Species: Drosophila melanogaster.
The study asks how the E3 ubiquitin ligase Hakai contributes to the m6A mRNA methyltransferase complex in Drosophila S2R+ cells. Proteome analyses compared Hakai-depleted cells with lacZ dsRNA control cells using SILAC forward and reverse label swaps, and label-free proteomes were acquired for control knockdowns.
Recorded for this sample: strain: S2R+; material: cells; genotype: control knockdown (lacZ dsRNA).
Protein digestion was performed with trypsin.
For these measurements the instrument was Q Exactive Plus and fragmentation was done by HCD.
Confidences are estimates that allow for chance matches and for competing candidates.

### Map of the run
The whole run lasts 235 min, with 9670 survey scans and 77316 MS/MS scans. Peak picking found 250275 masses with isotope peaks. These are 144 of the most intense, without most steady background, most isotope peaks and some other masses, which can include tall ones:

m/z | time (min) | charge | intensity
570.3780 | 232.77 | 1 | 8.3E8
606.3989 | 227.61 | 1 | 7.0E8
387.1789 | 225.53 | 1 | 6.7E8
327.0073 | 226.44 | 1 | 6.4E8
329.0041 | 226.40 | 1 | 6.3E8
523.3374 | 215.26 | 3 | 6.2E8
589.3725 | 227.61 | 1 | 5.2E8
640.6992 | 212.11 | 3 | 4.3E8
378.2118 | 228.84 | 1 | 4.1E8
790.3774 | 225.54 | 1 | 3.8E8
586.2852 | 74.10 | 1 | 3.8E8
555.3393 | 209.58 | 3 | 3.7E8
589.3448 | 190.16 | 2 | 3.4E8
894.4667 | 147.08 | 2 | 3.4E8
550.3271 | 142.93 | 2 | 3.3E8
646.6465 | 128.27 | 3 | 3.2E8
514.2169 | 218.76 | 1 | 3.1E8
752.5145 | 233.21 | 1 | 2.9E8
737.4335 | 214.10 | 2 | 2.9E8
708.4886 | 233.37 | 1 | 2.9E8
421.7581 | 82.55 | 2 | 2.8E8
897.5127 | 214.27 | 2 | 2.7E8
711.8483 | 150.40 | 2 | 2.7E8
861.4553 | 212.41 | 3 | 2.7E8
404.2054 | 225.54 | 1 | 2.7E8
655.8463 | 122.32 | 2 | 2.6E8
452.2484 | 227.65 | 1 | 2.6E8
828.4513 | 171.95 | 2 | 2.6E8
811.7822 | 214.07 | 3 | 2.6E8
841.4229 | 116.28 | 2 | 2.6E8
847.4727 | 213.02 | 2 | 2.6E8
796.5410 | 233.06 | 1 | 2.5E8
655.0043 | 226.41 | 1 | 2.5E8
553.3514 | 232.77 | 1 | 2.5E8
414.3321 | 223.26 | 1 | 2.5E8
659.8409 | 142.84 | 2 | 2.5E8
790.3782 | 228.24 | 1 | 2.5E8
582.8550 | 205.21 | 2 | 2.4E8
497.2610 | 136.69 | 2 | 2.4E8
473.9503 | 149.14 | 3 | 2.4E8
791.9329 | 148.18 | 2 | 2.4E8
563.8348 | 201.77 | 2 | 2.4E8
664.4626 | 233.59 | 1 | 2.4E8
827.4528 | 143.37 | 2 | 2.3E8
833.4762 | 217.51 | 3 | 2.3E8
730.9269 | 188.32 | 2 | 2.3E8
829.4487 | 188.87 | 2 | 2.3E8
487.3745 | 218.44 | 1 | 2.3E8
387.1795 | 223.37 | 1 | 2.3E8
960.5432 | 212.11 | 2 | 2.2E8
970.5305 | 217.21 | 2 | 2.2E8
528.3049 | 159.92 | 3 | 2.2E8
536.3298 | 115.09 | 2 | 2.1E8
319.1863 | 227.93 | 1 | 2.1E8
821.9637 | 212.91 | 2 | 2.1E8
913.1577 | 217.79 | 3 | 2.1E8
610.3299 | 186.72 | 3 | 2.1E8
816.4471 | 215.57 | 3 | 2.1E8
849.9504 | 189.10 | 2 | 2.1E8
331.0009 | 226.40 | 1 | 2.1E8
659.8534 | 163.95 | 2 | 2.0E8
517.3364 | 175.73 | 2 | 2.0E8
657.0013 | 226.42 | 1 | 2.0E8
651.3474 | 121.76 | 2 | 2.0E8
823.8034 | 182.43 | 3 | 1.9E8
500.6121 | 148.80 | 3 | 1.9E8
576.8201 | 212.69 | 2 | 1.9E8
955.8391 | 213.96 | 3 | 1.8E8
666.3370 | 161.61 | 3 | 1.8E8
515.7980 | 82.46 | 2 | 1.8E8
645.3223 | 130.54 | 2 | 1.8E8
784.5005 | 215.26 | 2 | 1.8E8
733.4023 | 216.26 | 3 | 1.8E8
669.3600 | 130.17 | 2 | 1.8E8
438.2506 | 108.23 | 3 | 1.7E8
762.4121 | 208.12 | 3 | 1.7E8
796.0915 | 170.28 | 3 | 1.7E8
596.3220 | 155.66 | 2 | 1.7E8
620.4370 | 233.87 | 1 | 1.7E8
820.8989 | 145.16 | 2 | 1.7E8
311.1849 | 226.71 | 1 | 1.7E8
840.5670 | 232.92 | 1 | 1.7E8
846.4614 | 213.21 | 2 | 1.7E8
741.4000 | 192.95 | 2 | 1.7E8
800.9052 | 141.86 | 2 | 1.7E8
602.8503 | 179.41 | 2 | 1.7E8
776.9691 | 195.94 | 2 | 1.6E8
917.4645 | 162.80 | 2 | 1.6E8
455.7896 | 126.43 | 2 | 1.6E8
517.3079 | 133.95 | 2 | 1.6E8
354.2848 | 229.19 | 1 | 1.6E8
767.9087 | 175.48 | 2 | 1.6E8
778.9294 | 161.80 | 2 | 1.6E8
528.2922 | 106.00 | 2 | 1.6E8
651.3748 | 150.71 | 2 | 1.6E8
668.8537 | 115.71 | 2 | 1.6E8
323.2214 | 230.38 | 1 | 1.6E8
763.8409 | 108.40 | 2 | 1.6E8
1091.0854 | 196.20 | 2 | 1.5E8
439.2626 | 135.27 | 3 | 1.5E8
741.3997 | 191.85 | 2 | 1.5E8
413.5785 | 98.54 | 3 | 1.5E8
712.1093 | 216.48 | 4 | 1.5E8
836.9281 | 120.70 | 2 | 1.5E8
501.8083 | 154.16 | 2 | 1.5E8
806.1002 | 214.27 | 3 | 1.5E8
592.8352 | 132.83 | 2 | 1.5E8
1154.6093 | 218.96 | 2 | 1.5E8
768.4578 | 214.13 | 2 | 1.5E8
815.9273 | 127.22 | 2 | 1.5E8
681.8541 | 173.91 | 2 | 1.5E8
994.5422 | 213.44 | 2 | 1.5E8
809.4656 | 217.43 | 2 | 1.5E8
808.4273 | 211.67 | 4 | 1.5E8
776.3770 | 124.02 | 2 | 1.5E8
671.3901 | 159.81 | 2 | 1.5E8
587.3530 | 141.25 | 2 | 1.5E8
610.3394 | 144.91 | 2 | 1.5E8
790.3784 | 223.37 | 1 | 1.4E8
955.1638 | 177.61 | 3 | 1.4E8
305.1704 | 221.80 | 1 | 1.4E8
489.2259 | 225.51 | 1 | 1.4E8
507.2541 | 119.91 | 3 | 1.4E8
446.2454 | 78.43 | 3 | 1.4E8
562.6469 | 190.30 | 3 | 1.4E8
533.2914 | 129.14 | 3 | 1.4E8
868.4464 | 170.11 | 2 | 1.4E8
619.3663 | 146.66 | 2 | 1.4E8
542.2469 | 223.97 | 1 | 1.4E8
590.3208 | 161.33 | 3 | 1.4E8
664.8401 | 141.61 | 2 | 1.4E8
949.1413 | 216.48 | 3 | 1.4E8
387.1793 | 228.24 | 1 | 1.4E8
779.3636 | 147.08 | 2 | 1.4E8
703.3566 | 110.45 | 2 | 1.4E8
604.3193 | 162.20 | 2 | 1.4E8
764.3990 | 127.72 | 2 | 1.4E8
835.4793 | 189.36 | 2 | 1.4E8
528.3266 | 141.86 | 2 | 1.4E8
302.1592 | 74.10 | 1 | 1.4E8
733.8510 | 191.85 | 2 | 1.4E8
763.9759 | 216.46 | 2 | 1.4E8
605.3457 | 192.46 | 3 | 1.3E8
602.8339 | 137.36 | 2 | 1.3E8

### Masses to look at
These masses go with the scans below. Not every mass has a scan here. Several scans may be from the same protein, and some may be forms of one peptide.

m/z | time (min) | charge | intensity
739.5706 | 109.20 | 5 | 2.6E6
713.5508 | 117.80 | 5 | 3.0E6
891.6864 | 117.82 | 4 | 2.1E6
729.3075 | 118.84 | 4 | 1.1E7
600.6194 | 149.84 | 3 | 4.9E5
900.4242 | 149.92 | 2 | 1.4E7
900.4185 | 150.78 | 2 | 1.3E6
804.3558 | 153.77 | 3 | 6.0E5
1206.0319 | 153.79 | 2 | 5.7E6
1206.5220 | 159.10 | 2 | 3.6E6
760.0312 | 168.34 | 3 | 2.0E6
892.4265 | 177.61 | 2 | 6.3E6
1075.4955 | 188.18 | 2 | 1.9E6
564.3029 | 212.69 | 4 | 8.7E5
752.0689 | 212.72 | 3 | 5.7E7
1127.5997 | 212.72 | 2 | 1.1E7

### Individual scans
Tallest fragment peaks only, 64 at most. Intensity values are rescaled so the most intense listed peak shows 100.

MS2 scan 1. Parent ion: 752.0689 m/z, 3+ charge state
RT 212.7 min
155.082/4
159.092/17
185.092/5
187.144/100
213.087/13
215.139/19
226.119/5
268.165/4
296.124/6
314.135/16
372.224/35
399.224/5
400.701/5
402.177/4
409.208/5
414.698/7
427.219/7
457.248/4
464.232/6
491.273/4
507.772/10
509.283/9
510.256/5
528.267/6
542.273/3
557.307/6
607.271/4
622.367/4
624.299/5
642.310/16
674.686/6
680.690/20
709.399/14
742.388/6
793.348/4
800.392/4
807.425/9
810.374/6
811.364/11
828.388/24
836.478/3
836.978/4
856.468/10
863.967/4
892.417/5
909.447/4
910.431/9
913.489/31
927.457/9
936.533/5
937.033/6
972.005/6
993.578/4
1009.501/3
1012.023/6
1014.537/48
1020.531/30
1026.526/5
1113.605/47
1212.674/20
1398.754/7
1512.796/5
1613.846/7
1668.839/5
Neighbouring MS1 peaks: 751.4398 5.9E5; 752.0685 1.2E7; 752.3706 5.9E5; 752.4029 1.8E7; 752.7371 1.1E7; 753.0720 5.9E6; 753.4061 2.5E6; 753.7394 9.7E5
Assignments: 372.22: y3 +PQK; 509.28: y4 +H; 622.37: y5 +L; 709.40: y6 +S; 856.47: y7 +F; 913.49: y8 +G; 457.25: y8^2+; 1014.54: y9 +T; 507.77: y9^2+; 1113.61: y10 +V; 557.31: y10^2+; 1212.67: y11 +V; 1512.80: y13 +NW; 1613.85: y14 +T; 807.43: y14^2+; 863.97: y15^2+ +I; 972.01: y17^2+ +DT; 1020.53: y18^2+ +P; 680.69: y18^3+; 215.14: b2 +TI; 427.22: b4 +PD; 528.27: b5 +T; 491.27: y4-H2O; 1012.02: y18-NH3^2+; 409.21: b4-H2O; 510.26: b5-H2O; 187.14: a2; 399.22: a4; 185.09: int PD-CO; 213.09: int PD; 226.12: int PQ; 296.12: int PDT-H2O; 314.14: int PDT; 402.18: int TNW; 642.31: int PDTITN; 159.09: immonium W
Possible identities:
1) TIPDTITNWVVTGFSLHPQK (prob. 99%)
Protein: TEP1-F (Tep4, M9PDR0)

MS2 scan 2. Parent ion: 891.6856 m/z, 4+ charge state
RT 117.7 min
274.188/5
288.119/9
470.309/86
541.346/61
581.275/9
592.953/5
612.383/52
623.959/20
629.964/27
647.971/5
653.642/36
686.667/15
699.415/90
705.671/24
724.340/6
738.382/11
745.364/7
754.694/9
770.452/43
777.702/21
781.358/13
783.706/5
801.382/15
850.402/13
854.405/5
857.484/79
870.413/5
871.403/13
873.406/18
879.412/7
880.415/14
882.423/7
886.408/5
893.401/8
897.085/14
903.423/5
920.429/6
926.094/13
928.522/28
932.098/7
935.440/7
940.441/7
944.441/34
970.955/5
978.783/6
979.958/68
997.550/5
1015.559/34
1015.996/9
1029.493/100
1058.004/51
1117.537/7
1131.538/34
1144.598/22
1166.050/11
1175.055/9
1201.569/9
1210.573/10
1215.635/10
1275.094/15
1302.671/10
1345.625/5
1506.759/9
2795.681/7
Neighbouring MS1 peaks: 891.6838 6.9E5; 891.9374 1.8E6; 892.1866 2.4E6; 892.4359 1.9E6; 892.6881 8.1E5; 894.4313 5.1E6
Assignments: 274.19: y2 +VR; 470.31: y4 +PV; 541.35: y5 +A; 612.38: y6 +A; 699.42: y7 +S; 770.45: y8 +A; 857.48: y9 +S; 928.52: y10 +A; 1015.56: y11 +S; 1144.60: y12 +E; 1215.64: y13 +A; 1302.67: y14 +S; 1506.76: y16 +GF; 724.34: b14^2+; 781.36: b16^2+ +GG; 880.42: b18^2+ +PT; 944.44: b19^2+ +Q; 629.96: b19^3+; 979.96: b20^2+ +A; 653.64: b20^3+; 1029.49: b21^2+ +V; 686.67: b21^3+; 1058.00: b22^2+ +G; 705.67: b22^3+; 1131.54: b23^2+ +F; 754.69: b23^3+; 1175.06: b24^2+ +S; 783.71: b24^3+; 1210.57: b25^2+ +A; 1275.09: b26^2+ +E; 850.40: b26^3+; 879.41: b27^3+ +S; 932.10: b29^3+ +AS; 997.55: y11-H2O; 745.36: y16-NH3^2+; 871.40: b18-H2O^2+; 935.44: b19-H2O^2+; 970.96: b20-H2O^2+; 1166.05: b24-H2O^2+; 1201.57: b25-H2O^2+; 1345.63: b28-NH3^2+; 288.12: int SAE
Possible identities:
1) TTVAHDSHVFHSGAGGPTQAVGFSAESASASAAPVVR (prob. 99%)
Protein: TEP1-F (Tep4, M9PDR0)

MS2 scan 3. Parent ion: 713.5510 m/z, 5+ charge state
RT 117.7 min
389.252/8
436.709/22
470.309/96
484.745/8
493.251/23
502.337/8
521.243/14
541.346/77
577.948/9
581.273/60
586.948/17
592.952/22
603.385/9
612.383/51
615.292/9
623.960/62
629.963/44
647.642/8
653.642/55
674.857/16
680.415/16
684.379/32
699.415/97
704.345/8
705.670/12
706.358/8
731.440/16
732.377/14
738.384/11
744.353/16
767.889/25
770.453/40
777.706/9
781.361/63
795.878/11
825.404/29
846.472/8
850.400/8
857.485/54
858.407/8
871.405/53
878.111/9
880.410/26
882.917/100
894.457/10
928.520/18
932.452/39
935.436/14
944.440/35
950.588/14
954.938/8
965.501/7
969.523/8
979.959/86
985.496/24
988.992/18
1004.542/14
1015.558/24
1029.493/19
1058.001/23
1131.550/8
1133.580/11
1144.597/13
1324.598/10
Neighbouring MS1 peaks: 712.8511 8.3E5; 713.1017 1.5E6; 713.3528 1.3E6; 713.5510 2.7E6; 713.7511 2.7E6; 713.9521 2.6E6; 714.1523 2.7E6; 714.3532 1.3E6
The same neutral mass as scan 2, at another charge and at about the same time. Shared peaks include scan 2's y5, y6, y7, y8, y9, y10, y11 and y12.
Assignments: 470.31: y4; 541.35: y5 +A; 612.38: y6 +A; 699.42: y7 +S; 770.45: y8 +A; 857.49: y9 +S; 928.52: y10 +A; 1015.56: y11 +S; 1144.60: y12 +E; 781.36: b16^2+; 521.24: b16^3+; 880.41: b18^2+ +PT; 944.44: b19^2+ +Q; 629.96: b19^3+; 979.96: b20^2+ +A; 653.64: b20^3+; 1029.49: b21^2+ +V; 1058.00: b22^2+ +G; 705.67: b22^3+; 850.40: b26^3+; 894.46: y19-NH3^2+; 871.41: b18-H2O^2+; 935.44: b19-H2O^2+
Possible identities:
1) TTVAHDSHVFHSGAGGPTQAVGFSAESASASAAPVVR (prob. 90%)
Protein: TEP1-F (Tep4, M9PDR0)

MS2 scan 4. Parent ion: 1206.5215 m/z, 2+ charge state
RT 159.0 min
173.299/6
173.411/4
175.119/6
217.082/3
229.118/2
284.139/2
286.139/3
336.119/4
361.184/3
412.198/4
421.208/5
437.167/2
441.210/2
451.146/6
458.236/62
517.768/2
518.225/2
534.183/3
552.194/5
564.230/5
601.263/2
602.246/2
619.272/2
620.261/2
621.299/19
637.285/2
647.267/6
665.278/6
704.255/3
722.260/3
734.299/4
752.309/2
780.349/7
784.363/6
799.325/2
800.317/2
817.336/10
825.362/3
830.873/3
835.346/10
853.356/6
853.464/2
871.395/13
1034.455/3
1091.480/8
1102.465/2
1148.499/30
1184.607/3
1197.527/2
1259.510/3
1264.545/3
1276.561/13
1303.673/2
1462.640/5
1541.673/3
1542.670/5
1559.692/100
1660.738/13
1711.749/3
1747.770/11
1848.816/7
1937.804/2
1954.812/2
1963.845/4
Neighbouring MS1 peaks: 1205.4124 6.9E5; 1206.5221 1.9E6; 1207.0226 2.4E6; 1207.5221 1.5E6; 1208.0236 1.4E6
Assignments: 175.12: y1 +R; 361.18: y3 +GE; 458.24: y4 +P; 621.30: y5 +Y; 784.36: y6 +Y; 871.40: y7 +S; 1034.46: y8 +Y; 1091.48: y9 +G; 1148.50: y10 +G; 1276.56: y11 +Q; 1462.64: y12 +W; 1559.69: y13 +P; 780.35: y13^2+; 1660.74: y14 +T; 830.87: y14^2+; 1747.77: y15 +S; 1848.82: y16 +T; 1963.85: y17 +D; 229.12: b2 +LN[Deamidated]; 286.14: b3 +G; 564.23: b5 +YD; 665.28: b6 +T; 752.31: b7 +S; 853.36: b8 +T; 1264.55: b11 +PWQ; 1954.81: b17; 441.21: y4-NH3; 1542.67: y13-NH3; 647.27: b6-H2O; 734.30: b7-H2O; 835.35: b8-H2O; 637.29: a6; 825.36: a8; 1197.53: precursor-H2O^2+; 217.08: int DT; 284.14: int PW; 336.12: int N[Deamidated]GY; 412.20: int PWQ; 437.17: int GYDT; 451.15: int N[Deamidated]GYD
Possible identities:
1) LN[Deamidated]GYDTSTPWQGGYSYYPGER (prob. 98%)
Protein: TEP1-F (Tep4, M9PDR0)

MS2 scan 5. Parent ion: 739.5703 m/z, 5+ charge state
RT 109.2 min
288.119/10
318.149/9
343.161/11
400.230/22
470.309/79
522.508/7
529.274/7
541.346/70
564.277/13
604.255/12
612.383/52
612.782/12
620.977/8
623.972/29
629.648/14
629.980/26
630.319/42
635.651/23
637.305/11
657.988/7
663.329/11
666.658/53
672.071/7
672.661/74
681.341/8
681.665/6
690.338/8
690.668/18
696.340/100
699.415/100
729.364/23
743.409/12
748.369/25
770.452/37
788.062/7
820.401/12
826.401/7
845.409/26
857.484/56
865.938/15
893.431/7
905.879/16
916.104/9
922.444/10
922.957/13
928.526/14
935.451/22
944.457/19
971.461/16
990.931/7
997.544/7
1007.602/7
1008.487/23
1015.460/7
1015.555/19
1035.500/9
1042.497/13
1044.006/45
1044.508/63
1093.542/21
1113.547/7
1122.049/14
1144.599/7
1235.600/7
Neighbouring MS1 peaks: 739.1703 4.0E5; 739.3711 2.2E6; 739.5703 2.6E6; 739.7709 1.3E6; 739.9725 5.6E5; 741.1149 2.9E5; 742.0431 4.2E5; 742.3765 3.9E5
Assignments: 470.31: y4; 541.35: y5 +A; 612.38: y6 +A; 699.42: y7 +S; 770.45: y8 +A; 857.48: y9 +S; 928.53: y10 +A; 1015.56: y11 +S; 1144.60: y12 +E; 845.41: b17^2+; 944.46: b19^2+ +PT; 629.98: b19^3+; 1008.49: b20^2+ +Q; 672.66: b20^3+; 1044.01: b21^2+ +A; 696.34: b21^3+; 1093.54: b22^2+ +V; 729.36: b22^3+; 1122.05: b23^2+ +G; 748.37: b23^3+; 826.40: b25^3+ +FS; 997.54: y11-H2O; 935.45: b19-H2O^2+; 1035.50: b21-NH3^2+; 1113.55: b23-NH3^2+; 288.12: int SAE; 630.32: b19^3+ 13C; 1044.51: b21^2+ 13C
Possible identities:
1) KTTVAHDSHVFHSGAGGPTQAVGFSAESASASAAPVVR at M+2 (prob. 90%)
Protein: TEP1-F (Tep4, M9PDR0)

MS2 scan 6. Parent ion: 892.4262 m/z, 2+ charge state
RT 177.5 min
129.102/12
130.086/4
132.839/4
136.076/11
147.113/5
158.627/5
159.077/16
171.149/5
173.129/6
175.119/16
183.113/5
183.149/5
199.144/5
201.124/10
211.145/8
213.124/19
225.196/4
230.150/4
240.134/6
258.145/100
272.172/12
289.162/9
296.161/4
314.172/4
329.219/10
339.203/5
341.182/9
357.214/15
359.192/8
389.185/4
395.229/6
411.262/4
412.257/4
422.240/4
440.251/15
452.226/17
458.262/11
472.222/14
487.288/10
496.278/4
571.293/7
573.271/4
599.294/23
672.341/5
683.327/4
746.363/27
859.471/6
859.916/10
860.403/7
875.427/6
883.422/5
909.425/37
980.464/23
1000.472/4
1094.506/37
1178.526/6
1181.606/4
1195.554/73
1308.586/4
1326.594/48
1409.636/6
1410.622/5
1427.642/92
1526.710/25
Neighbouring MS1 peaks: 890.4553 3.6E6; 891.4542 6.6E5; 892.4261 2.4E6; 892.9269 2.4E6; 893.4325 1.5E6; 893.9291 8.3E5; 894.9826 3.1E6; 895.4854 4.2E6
Assignments: 175.12: y1 +R; 289.16: y2 +N; 452.23: y3 +Y; 599.29: y4 +F; 746.36: y5 +F; 909.43: y6 +Y; 980.46: y7 +A; 1094.51: y8 +N; 1195.55: y9 +T; 1326.59: y10 +M; 1427.64: y11 +T; 1526.71: y12 +V; 159.08: b2 +TG; 258.15: b3 +V; 357.21: b4 +V; 458.26: b5 +T; 875.43: b9; 1178.53: y9-NH3; 1308.59: y10-H2O; 1409.64: y11-H2O; 1410.62: y11-NH3; 240.13: b3-H2O; 339.20: b4-H2O; 440.25: b5-H2O; 571.29: b6-H2O; 672.34: b7-H2O; 230.15: a3; 329.22: a4; 883.42: precursor-H2O^2+; 171.15: int VV-CO; 173.13: int VT-CO; 183.11: int VT-H2O; 199.14: int VV; 201.12: int VT; 136.08: immonium Y
Possible identities:
1) TGVVTMTNAYFFYNR (prob. 99%)
Protein: TEP1-F (Tep4, M9PDR0)

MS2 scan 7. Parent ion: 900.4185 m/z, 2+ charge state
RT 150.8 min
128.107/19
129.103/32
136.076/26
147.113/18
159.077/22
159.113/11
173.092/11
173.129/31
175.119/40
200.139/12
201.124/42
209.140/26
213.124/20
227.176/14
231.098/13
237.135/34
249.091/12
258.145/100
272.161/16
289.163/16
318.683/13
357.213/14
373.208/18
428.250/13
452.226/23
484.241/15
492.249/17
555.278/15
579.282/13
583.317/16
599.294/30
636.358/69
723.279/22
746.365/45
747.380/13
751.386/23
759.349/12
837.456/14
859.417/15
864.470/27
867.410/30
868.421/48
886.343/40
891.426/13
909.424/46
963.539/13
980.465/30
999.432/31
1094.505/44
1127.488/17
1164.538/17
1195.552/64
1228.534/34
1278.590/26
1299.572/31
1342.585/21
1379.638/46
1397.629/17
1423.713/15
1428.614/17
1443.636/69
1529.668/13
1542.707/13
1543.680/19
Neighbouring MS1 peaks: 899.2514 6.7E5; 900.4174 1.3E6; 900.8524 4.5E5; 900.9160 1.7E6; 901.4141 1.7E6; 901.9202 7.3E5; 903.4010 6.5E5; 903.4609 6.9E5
Compared with scan 6, the neutral mass is about 15.98 Da heavier. The peaks in common include scan 6's y2, y3, y4, y5, y6, y7, y8 and y9. Shifted by that mass: scan 6's b9 to 891.43, y10 to 1342.59, y11 to 1443.64, y12 to 1542.71.
Assignments: 175.12: y1 +R; 289.16: y2 +N; 452.23: y3 +Y; 599.29: y4 +F; 746.37: y5 +F; 909.42: y6 +Y; 980.47: y7 +A; 1094.51: y8 +N; 1195.55: y9 +T; 1342.59: y10 +M[Oxidation]; 1443.64: y11 +T; 1542.71: y12 +V; 159.08: b2 +TG; 258.15: b3 +V; 357.21: b4 +V; 891.43: b9; 1278.59: y10-CH4SO; 1379.64: y11-CH4SO; 868.42: precursor-CH4SO^2+; 136.08: immonium Y
Possible identities:
1) TGVVTM[Oxidation]TNAYFFYNR (prob. 90%)
Protein: TEP1-F (Tep4, M9PDR0)
Likely also present: SLATEATQLYC[Nethylmaleimide]M[Oxidation]NSK (2+), giving 147.11: y1; 201.12: b2; 272.16: b3; 373.21: b4; 723.28: y5; 886.34: y6; 999.43: y7; 1127.49: y8; 1228.53: y9; 1299.57: y10; 1428.61: y11; 1529.67: y12

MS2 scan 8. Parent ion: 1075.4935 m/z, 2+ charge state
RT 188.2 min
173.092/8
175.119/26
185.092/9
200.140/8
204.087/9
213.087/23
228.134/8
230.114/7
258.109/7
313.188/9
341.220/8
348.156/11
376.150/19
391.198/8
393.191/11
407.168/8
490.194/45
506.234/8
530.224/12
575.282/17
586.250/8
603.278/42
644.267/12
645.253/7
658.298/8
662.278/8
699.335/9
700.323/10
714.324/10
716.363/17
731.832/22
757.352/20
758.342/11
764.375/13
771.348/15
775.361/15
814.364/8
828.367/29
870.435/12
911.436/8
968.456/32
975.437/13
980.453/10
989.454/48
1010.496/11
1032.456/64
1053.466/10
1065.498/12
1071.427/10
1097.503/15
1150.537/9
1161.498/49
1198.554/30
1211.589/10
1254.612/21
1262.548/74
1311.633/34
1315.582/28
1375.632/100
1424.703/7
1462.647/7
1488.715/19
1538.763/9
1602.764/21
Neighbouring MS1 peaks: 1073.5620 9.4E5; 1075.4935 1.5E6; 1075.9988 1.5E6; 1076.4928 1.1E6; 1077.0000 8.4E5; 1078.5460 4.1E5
Assignments: 175.12: y1 +R; 393.19: y3 +AM[Oxidation]; 714.32: y6 +SSF; 771.35: y7 +G; 828.37: y8 +G; 975.44: y9 +F; 1032.46: y10 +G; 1161.50: y11 +E; 1262.55: y12 +T; 1375.63: y13 +L; 1488.72: y14 +I; 1602.76: y15 +N; 989.45: y18^2+ +PDY; 173.09: b2 +TA; 662.28: b6; 775.36: b7 +I; 911.44: y9-CH4SO; 968.46: y10-CH4SO; 1097.50: y11-CH4SO; 1198.55: y12-CH4SO; 1311.63: y13-CH4SO; 1538.76: y15-CH4SO; 980.45: y18-H2O^2+; 530.22: b5-H2O; 644.27: b6-H2O; 645.25: b6-NH3; 757.35: b7-H2O; 758.34: b7-NH3; 870.44: b8-H2O; 185.09: int PD-CO; 200.14: int NI-CO; 213.09: int PD; 228.13: int NI; 341.22: int NIL; 376.15: int PDY; 391.20: int YNI; 490.19: int PDYN; 603.28: int PDYNI; 716.36: int PDYNIL
Possible identities:
1) TAPDYNILTEGFGGSSFAM[Oxidation]R (prob. 99%)
Protein: TEP1-F (Tep4, M9PDR0)

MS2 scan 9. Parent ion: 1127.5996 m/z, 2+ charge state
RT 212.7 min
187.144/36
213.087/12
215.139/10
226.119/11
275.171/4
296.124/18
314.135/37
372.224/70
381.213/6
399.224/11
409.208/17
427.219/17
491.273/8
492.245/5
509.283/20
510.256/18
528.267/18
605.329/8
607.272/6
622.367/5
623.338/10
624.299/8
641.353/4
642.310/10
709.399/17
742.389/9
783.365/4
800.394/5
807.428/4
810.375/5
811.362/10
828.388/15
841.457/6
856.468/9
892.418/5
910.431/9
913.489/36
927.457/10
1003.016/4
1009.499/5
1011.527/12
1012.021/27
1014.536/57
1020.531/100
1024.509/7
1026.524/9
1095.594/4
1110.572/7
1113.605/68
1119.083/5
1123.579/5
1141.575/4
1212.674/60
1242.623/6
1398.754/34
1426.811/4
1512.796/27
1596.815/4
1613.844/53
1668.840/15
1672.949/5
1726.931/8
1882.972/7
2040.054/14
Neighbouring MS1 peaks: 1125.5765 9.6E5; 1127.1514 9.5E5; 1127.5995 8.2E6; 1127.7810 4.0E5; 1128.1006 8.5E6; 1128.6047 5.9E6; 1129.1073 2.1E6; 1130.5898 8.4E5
The same neutral mass as scan 1, in a different charge state and at about the same time. The peaks in common include that scan's y8, y9, y10, y11, y13, y14, y14^2+ and y18^2+.
Assignments: 275.17: y2 +QK; 372.22: y3 +P; 509.28: y4 +H; 622.37: y5 +L; 709.40: y6 +S; 856.47: y7 +F; 913.49: y8 +G; 1014.54: y9 +T; 1113.61: y10 +V; 1212.67: y11 +V; 1398.75: y12 +W; 1512.80: y13 +N; 1613.84: y14 +T; 807.43: y14^2+; 1726.93: y15 +I; 2040.05: y18 +PDT; 1020.53: y18^2+; 215.14: b2 +TI; 427.22: b4 +PD; 528.27: b5 +T; 641.35: b6 +I; 1882.97: b17; 491.27: y4-H2O; 1095.59: y10-H2O; 1596.82: y14-NH3; 1011.53: y18-H2O^2+; 1012.02: y18-NH3^2+; 409.21: b4-H2O; 510.26: b5-H2O; 623.34: b6-H2O; 1024.51: b9-H2O; 1123.58: b10-H2O; 187.14: a2; 399.22: a4; 1119.08: precursor-NH3^2+; 213.09: int PD; 226.12: int PQ; 296.12: int PDT-H2O; 314.14: int PDT; 642.31: int PDTITN
Possible identities:
1) TIPDTITNWVVTGFSLHPQK (prob. 99%)
Protein: TEP1-F (Tep4, M9PDR0)

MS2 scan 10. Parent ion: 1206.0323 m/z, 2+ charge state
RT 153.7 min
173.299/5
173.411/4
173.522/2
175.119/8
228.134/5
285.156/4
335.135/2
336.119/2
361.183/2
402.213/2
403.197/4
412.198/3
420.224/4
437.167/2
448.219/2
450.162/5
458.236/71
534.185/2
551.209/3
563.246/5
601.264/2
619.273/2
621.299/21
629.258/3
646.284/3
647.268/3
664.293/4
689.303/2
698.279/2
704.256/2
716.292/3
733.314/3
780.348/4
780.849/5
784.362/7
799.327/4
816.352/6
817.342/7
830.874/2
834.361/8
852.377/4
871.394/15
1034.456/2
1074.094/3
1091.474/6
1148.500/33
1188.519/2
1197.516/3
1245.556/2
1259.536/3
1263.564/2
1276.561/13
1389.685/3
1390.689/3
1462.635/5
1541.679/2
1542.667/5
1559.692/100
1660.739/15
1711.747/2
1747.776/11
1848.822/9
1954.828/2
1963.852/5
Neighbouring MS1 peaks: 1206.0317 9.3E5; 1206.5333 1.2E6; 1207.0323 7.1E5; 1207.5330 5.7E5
Against scan 4, this peptide measures about 0.98 Da lighter. Recurring here: that scan's y12, y13, y13^2+, y14, y14^2+, y15, y16 and y17. Shifted by that mass: that scan's b2 to 228.13, b3 to 285.16, b5 to 563.25, b6 to 664.29, b8 to 852.38.
Assignments: 175.12: y1 +R; 361.18: y3 +GE; 458.24: y4 +P; 621.30: y5 +Y; 784.36: y6 +Y; 871.39: y7 +S; 1034.46: y8 +Y; 1091.47: y9 +G; 1148.50: y10 +G; 1276.56: y11 +Q; 1462.64: y12 +W; 1559.69: y13 +P; 780.35: y13^2+; 1660.74: y14 +T; 830.87: y14^2+; 1747.78: y15 +S; 1848.82: y16 +T; 1963.85: y17 +D; 228.13: b2 +LN; 285.16: b3 +G; 448.22: b4 +Y; 563.25: b5 +D; 664.29: b6 +T; 852.38: b8 +ST; 1263.56: b11 +PWQ; 1259.54: y11-NH3; 1541.68: y13-H2O; 1542.67: y13-NH3; 646.28: b6-H2O; 647.27: b6-NH3; 733.31: b7-H2O; 834.36: b8-H2O; 1245.56: b11-H2O; 420.22: a4; 1197.52: precursor-NH3^2+; 335.14: int NGY; 336.12: int GYD; 412.20: int PWQ; 437.17: int GYDT; 450.16: int NGYD; 689.30: int PWQGGY; 780.85: y13^2+ 13C
Possible identities:
1) LNGYDTSTPWQGGYSYYPGER (prob. 99%)
Protein: TEP1-F (Tep4, M9PDR0)

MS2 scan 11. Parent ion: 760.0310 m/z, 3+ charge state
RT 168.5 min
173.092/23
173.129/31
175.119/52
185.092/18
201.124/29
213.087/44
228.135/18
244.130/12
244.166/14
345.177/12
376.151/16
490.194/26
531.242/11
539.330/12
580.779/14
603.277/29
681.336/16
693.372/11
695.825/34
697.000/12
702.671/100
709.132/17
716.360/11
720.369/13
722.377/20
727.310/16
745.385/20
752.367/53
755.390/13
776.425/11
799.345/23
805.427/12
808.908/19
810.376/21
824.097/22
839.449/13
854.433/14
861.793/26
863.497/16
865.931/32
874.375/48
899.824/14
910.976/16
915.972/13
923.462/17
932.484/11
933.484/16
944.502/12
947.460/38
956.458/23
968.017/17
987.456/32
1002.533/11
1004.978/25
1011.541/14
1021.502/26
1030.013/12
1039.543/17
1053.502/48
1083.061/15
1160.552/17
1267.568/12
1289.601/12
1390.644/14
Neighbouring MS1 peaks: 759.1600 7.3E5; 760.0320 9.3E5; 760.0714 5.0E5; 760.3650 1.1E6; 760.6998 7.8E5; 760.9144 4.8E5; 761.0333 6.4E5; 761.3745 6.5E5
Compared with scan 8, the neutral mass is about 128.10 Da heavier. Recurring here: scan 8's b2. Shifted by that mass, divided by the ion's charge: that scan's y8 to 956.46 (y9 here), y10 to 1160.55 (y11 here), y11 to 1289.60 (y12 here), y12 to 1390.64 (y13 here), y18^2+ to 1053.50 (y19^2+ here).
Assignments: 755.39: y6; 956.46: y9 +GGS; 1160.55: y11 +GF; 580.78: y11^2+; 1289.60: y12 +E; 1390.64: y13 +T; 695.83: y13^2+; 752.37: y14^2+ +L; 808.91: y15^2+ +I; 865.93: y16^2+ +N; 947.46: y17^2+ +Y; 1004.98: y18^2+ +D; 1053.50: y19^2+ +P; 702.67: y19^3+; 173.09: b2 +TA; 720.37: y14-CH4SO^2+; 1021.50: y19-CH4SO^2+; 376.15: int PDY; 490.19: int PDYN; 603.28: int PDYNI; 716.36: int PDYNIL
Possible identities:
1) TAPDYNILTEGFGGSSFAM[Oxidation]RK (prob. 99%)
Protein: TEP1-F (Tep4, M9PDR0)

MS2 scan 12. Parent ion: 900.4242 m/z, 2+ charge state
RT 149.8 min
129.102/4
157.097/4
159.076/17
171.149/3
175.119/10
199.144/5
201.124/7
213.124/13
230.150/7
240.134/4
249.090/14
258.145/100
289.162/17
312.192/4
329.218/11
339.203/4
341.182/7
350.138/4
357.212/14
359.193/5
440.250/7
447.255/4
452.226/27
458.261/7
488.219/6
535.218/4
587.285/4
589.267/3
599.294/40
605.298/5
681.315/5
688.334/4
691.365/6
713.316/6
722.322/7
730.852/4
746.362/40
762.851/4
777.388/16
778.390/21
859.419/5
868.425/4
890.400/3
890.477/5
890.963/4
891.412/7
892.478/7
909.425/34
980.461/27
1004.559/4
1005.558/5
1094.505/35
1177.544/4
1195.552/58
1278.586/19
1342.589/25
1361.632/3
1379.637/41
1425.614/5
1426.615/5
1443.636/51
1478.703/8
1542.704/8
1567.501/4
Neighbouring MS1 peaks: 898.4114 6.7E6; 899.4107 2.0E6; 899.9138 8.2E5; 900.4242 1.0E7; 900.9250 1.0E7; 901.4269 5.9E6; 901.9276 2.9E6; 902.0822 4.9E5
Same precursor as scan 7. The peaks in common include scan 7's y5, y6, y7, y8, y9, y10, y11 and y12.
Assignments: 175.12: y1 +R; 289.16: y2 +N; 452.23: y3 +Y; 599.29: y4 +F; 746.36: y5 +F; 909.43: y6 +Y; 980.46: y7 +A; 1094.51: y8 +N; 1195.55: y9 +T; 1342.59: y10 +M[Oxidation]; 1443.64: y11 +T; 722.32: y11^2+; 1542.70: y12 +V; 159.08: b2 +TG; 258.15: b3 +V; 357.21: b4 +V; 458.26: b5 +T; 605.30: b6 +M[Oxidation]; 1177.54: y9-H2O; 1278.59: y10-CH4SO; 1379.64: y11-CH4SO; 1425.61: y11-H2O; 1426.62: y11-NH3; 713.32: y11-H2O^2+; 1478.70: y12-CH4SO; 762.85: y12-H2O^2+; 240.13: b3-H2O; 339.20: b4-H2O; 440.25: b5-H2O; 587.29: b6-H2O; 688.33: b7-H2O; 230.15: a3; 329.22: a4; 868.43: precursor-CH4SO^2+; 129.10: int GV-CO; 157.10: int GV; 171.15: int VV-CO; 199.14: int VV; 201.12: int VT; 249.09: int TM[Oxidation]; 350.14: int TM[Oxidation]T
Possible identities:
1) TGVVTM[Oxidation]TNAYFFYNR (prob. 99%)
Protein: TEP1-F (Tep4, M9PDR0)

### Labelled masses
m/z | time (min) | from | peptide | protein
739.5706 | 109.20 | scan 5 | KTTVAHDSHVFHSGAGGPTQAVGFSAESASASAAPVVR at M+2 | Tep4
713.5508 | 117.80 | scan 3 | TTVAHDSHVFHSGAGGPTQAVGFSAESASASAAPVVR | Tep4
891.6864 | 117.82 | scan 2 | TTVAHDSHVFHSGAGGPTQAVGFSAESASASAAPVVR | Tep4
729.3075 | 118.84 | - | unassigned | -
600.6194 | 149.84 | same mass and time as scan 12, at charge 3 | TGVVTM[Oxidation]TNAYFFYNR | Tep4
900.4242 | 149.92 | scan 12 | TGVVTM[Oxidation]TNAYFFYNR | Tep4
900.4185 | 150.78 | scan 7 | TGVVTM[Oxidation]TNAYFFYNR | Tep4
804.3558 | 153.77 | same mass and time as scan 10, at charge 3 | LNGYDTSTPWQGGYSYYPGER | Tep4
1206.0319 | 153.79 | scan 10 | LNGYDTSTPWQGGYSYYPGER | Tep4
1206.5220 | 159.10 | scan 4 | LN[Deamidated]GYDTSTPWQGGYSYYPGER | Tep4
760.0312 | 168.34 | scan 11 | TAPDYNILTEGFGGSSFAM[Oxidation]RK | Tep4
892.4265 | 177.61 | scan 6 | TGVVTMTNAYFFYNR | Tep4
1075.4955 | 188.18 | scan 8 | TAPDYNILTEGFGGSSFAM[Oxidation]R | Tep4
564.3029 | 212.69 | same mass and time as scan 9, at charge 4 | TIPDTITNWVVTGFSLHPQK | Tep4
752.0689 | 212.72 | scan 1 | TIPDTITNWVVTGFSLHPQK | Tep4
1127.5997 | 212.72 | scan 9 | TIPDTITNWVVTGFSLHPQK | Tep4

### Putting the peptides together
- Scans 1, 2, 3, 4, 5, 6, 7, 8, 9, 10, 11 and 12: 7 peptides of TEP1-F (Tep4, M9PDR0). These scans cover residues 669-762 and 787-806 of its 1498 residues.